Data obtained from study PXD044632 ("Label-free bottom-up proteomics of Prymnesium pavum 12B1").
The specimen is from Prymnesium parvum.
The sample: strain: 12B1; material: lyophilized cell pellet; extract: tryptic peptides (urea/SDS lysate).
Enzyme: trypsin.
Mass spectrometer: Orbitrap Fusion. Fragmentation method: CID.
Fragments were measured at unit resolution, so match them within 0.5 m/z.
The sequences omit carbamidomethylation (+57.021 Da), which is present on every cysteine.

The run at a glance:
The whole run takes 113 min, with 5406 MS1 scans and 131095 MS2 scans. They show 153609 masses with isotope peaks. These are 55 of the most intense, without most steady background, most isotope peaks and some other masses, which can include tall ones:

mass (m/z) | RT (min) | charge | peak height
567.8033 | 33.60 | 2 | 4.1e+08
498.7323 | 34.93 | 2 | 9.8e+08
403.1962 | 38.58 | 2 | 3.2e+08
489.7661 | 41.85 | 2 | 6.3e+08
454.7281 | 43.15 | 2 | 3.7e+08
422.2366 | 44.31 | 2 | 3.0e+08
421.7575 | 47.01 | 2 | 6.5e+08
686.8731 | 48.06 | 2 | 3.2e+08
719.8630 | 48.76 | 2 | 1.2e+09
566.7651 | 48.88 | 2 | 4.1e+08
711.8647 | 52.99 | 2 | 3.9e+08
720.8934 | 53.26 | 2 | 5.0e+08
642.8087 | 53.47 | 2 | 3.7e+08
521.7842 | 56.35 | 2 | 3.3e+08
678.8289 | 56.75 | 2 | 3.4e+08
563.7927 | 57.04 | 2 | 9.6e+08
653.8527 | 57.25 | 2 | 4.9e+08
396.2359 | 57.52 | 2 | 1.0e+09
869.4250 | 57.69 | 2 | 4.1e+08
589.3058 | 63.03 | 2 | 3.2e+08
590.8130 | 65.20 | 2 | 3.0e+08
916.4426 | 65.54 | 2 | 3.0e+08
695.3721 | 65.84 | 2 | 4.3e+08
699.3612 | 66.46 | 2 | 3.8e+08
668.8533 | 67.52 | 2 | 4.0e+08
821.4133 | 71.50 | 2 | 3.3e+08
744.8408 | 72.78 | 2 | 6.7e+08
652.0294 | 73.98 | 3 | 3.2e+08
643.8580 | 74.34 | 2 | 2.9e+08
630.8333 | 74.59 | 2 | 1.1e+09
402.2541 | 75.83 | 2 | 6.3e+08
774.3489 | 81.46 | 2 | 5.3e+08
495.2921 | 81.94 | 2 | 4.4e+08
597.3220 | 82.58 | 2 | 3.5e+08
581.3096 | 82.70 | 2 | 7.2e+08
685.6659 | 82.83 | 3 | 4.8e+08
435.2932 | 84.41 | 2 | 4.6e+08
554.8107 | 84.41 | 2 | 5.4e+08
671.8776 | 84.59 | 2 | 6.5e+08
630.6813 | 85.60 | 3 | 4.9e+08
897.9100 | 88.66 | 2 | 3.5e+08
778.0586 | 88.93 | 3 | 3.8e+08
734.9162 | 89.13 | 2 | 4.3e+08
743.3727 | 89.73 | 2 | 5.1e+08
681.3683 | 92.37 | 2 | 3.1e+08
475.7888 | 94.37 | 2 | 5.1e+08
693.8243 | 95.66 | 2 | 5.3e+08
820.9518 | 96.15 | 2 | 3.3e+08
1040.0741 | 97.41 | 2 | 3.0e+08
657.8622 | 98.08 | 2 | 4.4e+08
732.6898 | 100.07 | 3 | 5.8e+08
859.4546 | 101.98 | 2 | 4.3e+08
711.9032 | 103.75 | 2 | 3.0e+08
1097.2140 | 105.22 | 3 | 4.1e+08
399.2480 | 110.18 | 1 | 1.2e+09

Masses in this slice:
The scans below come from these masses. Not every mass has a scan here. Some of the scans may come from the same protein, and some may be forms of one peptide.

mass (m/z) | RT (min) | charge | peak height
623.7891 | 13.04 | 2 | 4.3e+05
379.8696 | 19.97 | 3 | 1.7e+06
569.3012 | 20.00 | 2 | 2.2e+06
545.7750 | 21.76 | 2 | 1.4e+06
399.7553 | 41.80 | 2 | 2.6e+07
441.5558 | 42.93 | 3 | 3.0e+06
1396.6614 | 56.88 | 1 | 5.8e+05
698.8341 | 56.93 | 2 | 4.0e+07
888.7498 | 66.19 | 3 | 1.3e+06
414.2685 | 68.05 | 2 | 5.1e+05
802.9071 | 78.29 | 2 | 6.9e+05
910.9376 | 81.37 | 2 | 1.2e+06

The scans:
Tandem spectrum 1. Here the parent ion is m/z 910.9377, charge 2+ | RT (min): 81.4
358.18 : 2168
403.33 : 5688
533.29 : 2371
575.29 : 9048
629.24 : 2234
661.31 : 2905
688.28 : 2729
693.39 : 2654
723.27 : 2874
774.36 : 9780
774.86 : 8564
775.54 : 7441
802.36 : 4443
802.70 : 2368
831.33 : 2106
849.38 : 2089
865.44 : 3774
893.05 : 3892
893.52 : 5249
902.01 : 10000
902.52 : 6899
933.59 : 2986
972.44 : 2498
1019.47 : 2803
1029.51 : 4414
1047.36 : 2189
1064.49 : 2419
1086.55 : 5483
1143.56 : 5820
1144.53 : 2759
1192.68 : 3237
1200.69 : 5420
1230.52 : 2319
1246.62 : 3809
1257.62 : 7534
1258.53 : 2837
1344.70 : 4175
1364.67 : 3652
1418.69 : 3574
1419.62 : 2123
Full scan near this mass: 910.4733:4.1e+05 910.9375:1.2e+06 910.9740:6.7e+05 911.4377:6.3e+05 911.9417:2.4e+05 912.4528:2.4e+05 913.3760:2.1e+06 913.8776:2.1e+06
Match: LFDTSGGGGGGLNLGDAGAGK
Reliability: confident, 99%
Protein: Uncharacterized protein (AB1Y20_006054, A0AB34J326)
Labelled peaks: b3-H2O = 358.18, y5 = 403.33, y7 = 575.29, y16^2 = 629.24, b7-NH3 = 661.31, y8 = 688.28, y18^2 = 723.27, b9-H2O = 774.36, y9 = 802.36, b10-H2O = 831.33, b10 = 849.38, p-H2O^2 = 902.01, y11 = 972.44, b12 = 1019.47, y12 = 1029.51, y13 = 1086.55, y14 = 1143.56, y14 iso1 = 1144.53, y15 = 1200.69, b14 = 1246.62, y16 = 1257.62, y16 iso1 = 1258.53, y17 = 1344.70, b16 = 1418.69, b16 iso1 = 1419.62

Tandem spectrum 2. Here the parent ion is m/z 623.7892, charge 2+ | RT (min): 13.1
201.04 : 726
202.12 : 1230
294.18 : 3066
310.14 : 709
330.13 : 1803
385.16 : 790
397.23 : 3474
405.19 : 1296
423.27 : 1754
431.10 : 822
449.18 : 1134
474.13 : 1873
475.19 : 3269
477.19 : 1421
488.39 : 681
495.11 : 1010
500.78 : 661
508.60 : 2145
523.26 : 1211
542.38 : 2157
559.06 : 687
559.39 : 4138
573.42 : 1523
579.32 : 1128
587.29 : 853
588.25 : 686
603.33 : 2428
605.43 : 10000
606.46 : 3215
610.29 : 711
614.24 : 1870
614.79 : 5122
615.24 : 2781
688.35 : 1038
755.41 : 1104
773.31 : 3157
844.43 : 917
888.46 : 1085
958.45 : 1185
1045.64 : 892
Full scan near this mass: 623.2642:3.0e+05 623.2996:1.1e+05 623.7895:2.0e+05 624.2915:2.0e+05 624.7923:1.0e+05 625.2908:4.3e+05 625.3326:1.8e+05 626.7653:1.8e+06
Match: NSSNAGLQGGGER
Reliability: confident, 99%
Protein: Uncharacterized protein (AB1Y20_005116, A0AB34J3Q2)
Labelled peaks: b2 = 202.12, b4-H2O = 385.16, b5 = 474.13, y5 = 475.19, y11^2 = 523.26, y6 = 603.33, p-H2O^2 = 614.79, y8-H2O or b8-NH3 = 755.41, y8 = 773.31, y9 = 844.43, y10 = 958.45, y11 = 1045.64

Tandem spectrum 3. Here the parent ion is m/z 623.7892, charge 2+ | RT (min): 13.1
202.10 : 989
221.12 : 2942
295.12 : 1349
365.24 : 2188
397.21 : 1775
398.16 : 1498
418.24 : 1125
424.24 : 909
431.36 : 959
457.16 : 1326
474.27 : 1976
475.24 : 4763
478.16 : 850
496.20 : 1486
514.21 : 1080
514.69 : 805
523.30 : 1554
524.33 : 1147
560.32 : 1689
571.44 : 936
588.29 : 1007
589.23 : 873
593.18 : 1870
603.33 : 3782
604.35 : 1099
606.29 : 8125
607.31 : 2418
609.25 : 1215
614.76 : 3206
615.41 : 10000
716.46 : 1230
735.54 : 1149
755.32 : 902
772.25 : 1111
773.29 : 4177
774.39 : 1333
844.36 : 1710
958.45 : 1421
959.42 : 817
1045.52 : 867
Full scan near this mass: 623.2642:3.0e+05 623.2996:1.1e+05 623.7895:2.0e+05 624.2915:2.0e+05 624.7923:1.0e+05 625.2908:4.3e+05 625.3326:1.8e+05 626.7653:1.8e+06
The same precursor as scan 2 and at about the same time. Shared peaks include scan 2's b5, y5, y6, y8, y9, y10, y11 and y11^2.
Match: NSSNAGLQGGGER
Reliability: confident, 99%
Protein: Uncharacterized protein (AB1Y20_005116, A0AB34J3Q2)
Labelled peaks: b2 = 202.10, y4 = 418.24, b5-NH3 or y5-H2O = 457.16, b5 = 474.27, y5 = 475.24, b6-NH3 or y11-H2O^2 = 514.21, y11^2 = 523.30, y6 = 603.33, y6 iso1 = 604.35, p-H2O^2 = 614.76, y7 = 716.46, b8-NH3 or y8-H2O = 755.32, b8 = 772.25, y8 = 773.29, y8 iso1 = 774.39, y9 = 844.36, y10 = 958.45, y10 iso1 = 959.42, y11 = 1045.52

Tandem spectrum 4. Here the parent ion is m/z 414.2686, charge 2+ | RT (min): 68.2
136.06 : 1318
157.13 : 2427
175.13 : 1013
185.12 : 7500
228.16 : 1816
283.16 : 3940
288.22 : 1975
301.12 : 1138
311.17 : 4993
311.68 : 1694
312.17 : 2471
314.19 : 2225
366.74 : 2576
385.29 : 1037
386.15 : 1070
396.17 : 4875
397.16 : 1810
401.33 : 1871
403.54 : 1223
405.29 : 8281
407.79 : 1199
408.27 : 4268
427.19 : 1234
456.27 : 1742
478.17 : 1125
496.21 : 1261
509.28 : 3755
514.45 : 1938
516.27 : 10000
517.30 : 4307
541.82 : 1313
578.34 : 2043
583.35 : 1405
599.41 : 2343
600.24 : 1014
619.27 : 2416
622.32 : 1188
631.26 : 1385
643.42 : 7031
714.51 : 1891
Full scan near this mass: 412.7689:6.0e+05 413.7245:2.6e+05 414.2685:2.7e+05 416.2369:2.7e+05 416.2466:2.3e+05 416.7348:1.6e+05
Match: LAELLLR
Reliability: likely, 75%
Next best: IAEILLR (unlikely, 10%); IAELLLR (unlikely, 10%)
Leucine and isoleucine cannot be told apart here.
Protein: [RNA-polymerase]-subunit kinase (AB1Y20_014555, A0AB34IDQ9)
Labelled peaks for the first candidate: a2 or y1-H2O = 157.13, y1 = 175.13, b2 = 185.12, y2 = 288.22, b3 = 314.19, y3 = 401.33, p-H2O^2 = 405.29, b4 = 427.19, y4 = 514.45, y5 = 643.42, y6 = 714.51

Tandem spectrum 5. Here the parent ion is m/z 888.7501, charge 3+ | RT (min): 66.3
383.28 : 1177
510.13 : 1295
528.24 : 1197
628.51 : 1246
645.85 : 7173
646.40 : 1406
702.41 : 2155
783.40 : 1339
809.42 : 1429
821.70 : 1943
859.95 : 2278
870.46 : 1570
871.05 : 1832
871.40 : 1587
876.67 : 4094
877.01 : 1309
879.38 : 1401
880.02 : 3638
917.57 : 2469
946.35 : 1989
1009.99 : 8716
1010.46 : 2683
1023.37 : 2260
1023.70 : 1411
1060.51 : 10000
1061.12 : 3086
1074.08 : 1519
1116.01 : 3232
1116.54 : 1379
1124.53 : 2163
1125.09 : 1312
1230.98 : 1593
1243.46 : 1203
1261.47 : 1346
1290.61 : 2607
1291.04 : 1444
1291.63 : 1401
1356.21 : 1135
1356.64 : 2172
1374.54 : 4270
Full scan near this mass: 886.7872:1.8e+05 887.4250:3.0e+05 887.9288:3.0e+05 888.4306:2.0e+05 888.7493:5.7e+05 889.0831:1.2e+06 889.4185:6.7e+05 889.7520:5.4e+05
Match: GSGSQQTGQDEGELPGLTIHQAGPDGK
Reliability: probable, 90%
Protein: Alpha-1,6-mannosyl-glycoprotein 6-beta-N-acetylglucosaminyltransferase (AB1Y20_018013, A0AB34JMU1)
Labelled peaks: b6-NH3 = 528.24, y13^2 = 645.85, y14^2 = 702.41, y8 = 809.42, b17^2 or y24^3 = 821.70, y17^2 = 859.95, y18^2 = 917.57, b10 = 946.35, y20^2 = 1009.99, y10 = 1023.37, y21^2 = 1060.51, b21^2 = 1061.12, y22^2 = 1124.53, b25^2 = 1230.98, b13-H2O = 1243.46, b13 = 1261.47, y13 = 1290.61, b14 = 1374.54

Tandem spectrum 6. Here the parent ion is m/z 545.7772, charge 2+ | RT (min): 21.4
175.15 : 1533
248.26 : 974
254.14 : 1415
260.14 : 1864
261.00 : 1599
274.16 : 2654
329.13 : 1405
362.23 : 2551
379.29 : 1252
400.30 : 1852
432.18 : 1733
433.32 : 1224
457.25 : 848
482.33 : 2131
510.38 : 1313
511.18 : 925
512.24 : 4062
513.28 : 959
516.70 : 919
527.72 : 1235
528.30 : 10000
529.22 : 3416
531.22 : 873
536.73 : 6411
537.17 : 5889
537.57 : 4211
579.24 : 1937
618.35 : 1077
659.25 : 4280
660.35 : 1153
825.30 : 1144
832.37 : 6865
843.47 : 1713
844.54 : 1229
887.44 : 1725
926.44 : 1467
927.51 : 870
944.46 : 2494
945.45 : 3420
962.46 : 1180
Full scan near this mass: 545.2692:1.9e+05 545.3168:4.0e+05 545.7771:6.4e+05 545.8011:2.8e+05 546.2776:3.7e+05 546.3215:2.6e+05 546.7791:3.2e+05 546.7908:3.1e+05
Match: RPEEFPSTK
Reliability: confident, 99%
Protein: Alpha-1,6-mannosyl-glycoprotein 6-beta-N-acetylglucosaminyltransferase (AB1Y20_018013, A0AB34JMU1)
Labelled peaks: y2 = 248.26, b2 = 254.14, y4 = 432.18, b4 = 512.24, b4 iso1 = 513.28, p-H2O^2 = 536.73, y5 = 579.24, b5 = 659.25, b5 iso1 = 660.35, b7-H2O = 825.30, b7 = 843.47, b8-H2O = 926.44, b8-H2O iso1 = 927.51, b8 = 944.46

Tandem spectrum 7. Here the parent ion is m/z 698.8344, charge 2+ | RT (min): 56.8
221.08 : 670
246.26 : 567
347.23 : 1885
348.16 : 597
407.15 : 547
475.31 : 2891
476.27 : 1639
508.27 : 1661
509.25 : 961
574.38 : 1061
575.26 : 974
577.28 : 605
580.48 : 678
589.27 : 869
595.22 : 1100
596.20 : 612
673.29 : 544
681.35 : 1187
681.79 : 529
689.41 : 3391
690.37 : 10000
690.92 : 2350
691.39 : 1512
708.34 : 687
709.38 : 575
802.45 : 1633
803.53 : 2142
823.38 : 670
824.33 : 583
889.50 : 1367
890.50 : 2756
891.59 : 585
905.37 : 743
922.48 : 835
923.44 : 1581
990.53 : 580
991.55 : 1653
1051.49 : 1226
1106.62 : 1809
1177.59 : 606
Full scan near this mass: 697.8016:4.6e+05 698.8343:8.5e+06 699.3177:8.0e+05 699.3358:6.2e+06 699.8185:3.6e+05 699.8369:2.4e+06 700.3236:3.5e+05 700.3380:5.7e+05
Match: GYADTSLDVQTAR
Reliability: confident, 99%
Protein: Glutathione transferase (AB1Y20_021282, A0AB34JIA6)
Labelled peaks: b2 = 221.08, y2 = 246.26, y3 = 347.23, b4 = 407.15, y4 = 475.31, b5 = 508.27, y5 = 574.38, b6-H2O = 577.28, b6 = 595.22, y6 = 689.41, b7 = 708.34, y7 = 802.45, b8 = 823.38, y8 = 889.50, b9 = 922.48, y9 = 990.53

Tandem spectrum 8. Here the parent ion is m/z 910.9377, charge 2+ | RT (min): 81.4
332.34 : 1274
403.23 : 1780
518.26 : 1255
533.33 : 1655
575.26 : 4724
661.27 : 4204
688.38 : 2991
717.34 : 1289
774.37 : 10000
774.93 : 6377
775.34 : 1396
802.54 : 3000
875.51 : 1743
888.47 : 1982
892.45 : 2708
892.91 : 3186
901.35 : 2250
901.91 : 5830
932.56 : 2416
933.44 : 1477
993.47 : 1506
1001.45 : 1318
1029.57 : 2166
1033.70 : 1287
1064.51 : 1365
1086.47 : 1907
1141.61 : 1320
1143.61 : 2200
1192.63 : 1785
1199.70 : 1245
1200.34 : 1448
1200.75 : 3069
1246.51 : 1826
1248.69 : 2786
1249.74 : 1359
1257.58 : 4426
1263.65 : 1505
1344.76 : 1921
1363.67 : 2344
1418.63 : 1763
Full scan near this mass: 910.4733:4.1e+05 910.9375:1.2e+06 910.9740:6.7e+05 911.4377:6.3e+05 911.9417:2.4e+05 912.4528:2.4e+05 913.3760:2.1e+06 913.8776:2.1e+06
The same precursor as scan 1 and at about the same time. Shared peaks include that scan's y8, y9, y12, y13, y14, y15, y16 and y17.
Match: LFDTSGGGGGGLNLGDAGAGK
Reliability: confident, 99%
Protein: Uncharacterized protein (AB1Y20_006054, A0AB34J326)
Labelled peaks: y4 = 332.34, y5 = 403.23, y6 = 518.26, y7 = 575.26, y8 = 688.38, b8-H2O = 717.34, b9-H2O = 774.37, y9 = 802.54, b11-H2O = 888.47, p-H2O^2 = 901.91, b12-H2O = 1001.45, y12 = 1029.57, y13 = 1086.47, y14 = 1143.61, y15 = 1200.75, b14 = 1246.51, y16 = 1257.58, y17 = 1344.76, b16 = 1418.63

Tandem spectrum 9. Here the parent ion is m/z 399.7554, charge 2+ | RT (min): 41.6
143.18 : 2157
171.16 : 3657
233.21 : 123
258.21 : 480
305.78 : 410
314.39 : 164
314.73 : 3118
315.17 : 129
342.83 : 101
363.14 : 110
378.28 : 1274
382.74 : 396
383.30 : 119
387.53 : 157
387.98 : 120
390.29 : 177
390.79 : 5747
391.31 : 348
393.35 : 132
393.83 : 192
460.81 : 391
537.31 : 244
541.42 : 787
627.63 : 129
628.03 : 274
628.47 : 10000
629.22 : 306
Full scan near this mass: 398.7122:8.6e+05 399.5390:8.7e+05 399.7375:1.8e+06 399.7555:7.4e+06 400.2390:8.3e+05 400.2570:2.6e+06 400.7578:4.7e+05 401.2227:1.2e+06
Match: AVSPLLAK
Reliability: likely, 80%
Protein: Uncharacterized protein (AB1Y20_008381, A0AB34IT27), if the peptide is right
Labelled peaks: a2 = 143.18, b2 = 171.16, b3 = 258.21, y6-H2O^2 = 305.78, y6^2 = 314.73, p-H2O^2 = 390.79, y5 = 541.42, y6 = 628.47

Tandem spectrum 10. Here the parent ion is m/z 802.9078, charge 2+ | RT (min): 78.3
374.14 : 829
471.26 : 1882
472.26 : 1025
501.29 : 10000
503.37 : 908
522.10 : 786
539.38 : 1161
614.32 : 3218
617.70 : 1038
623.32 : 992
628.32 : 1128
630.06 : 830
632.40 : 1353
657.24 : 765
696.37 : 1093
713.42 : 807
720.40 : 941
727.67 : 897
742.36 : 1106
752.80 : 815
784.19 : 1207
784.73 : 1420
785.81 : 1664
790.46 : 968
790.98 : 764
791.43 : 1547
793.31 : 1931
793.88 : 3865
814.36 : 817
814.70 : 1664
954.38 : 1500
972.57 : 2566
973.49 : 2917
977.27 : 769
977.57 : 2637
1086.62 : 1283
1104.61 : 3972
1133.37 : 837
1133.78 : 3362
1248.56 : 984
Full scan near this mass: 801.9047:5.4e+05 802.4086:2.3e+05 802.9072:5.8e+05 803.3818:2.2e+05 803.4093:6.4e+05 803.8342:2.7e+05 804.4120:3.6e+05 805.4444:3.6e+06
Match: ADGEVGVYTVLPEQK
Reliability: probable, 90%
Protein: Carbohydrate kinase PfkB domain-containing protein (AB1Y20_014756, A0AB34IBU1)
Labelled peaks: b5 = 472.26, y4 = 501.29, y5 = 614.32, b7 = 628.32, y6-NH3 = 696.37, y6 = 713.42, b8 = 791.43, p-H2O^2 = 793.88, b10-H2O = 973.49, y8 = 977.57, b11-H2O = 1086.62, b11 = 1104.61, y10 = 1133.78

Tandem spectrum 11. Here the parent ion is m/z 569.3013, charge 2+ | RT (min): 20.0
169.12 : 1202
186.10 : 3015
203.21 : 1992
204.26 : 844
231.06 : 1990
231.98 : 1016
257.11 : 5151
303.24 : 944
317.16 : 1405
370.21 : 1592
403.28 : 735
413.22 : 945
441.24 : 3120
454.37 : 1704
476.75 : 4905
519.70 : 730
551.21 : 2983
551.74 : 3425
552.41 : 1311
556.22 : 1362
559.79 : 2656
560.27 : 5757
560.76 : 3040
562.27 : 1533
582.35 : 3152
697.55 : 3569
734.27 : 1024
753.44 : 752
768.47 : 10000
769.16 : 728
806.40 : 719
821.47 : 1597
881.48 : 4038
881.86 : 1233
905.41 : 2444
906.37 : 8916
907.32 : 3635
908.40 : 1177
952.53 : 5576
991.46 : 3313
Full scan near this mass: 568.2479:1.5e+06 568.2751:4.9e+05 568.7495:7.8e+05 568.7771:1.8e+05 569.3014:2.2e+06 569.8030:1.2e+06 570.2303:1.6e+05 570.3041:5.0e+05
Match: GQALADQHGIK
Reliability: confident, 99%
Protein: Uncharacterized protein (AB1Y20_006054, A0AB34J326)
Labelled peaks: b2-NH3 = 169.12, b2 = 186.10, b3 = 257.11, y3 = 317.16, b4 = 370.21, a5 = 413.22, b5 = 441.24, y4 = 454.37, y9^2 = 476.75, b6 = 556.22, p-H2O^2 = 560.27, y5 = 582.35, y6 = 697.55, y7 = 768.47, b8 = 821.47, y8 = 881.48, y9 = 952.53, b10 = 991.46

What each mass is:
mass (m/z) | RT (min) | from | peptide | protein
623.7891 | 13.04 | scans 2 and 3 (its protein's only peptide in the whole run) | NSSNAGLQGGGER | Uncharacterized protein (A0AB34J3Q2) (rests on one peptide)
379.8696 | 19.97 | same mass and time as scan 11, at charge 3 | GQALADQHGIK | Uncharacterized protein (A0AB34J326)
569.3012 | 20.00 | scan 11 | GQALADQHGIK | Uncharacterized protein (A0AB34J326)
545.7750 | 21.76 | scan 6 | RPEEFPSTK | Alpha-1,6-mannosyl-glycoprotein 6-beta-N-acetylglucosaminyltransferase (A0AB34JMU1)
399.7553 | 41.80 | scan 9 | AVSPLLAK (uncertain) | Uncharacterized protein (A0AB34IT27), if the peptide is right
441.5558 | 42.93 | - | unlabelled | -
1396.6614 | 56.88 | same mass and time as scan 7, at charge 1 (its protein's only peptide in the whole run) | GYADTSLDVQTAR | Glutathione transferase (A0AB34JIA6) (rests on one peptide)
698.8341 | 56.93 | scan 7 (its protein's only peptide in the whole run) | GYADTSLDVQTAR | Glutathione transferase (A0AB34JIA6) (rests on one peptide)
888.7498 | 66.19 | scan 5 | GSGSQQTGQDEGELPGLTIHQAGPDGK | Alpha-1,6-mannosyl-glycoprotein 6-beta-N-acetylglucosaminyltransferase (A0AB34JMU1)
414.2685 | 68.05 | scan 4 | LAELLLR (I or L uncertain) | [RNA-polymerase]-subunit kinase (A0AB34IDQ9)
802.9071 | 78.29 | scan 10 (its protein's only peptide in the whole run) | ADGEVGVYTVLPEQK | Carbohydrate kinase PfkB domain-containing protein (A0AB34IBU1) (rests on one peptide)
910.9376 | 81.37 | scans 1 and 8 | LFDTSGGGGGGLNLGDAGAGK | Uncharacterized protein (A0AB34J326)

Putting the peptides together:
- Scans 1, 8 and 11: 2 peptides of Uncharacterized protein (AB1Y20_006054, A0AB34J326). These scans cover residues 145-155 and 182-202 of its 206 residues.
- Scans 5 and 6: 2 peptides of Alpha-1,6-mannosyl-glycoprotein 6-beta-N-acetylglucosaminyltransferase (AB1Y20_018013, A0AB34JMU1). These scans cover residues 250-258 and 571-597 of its 620 residues.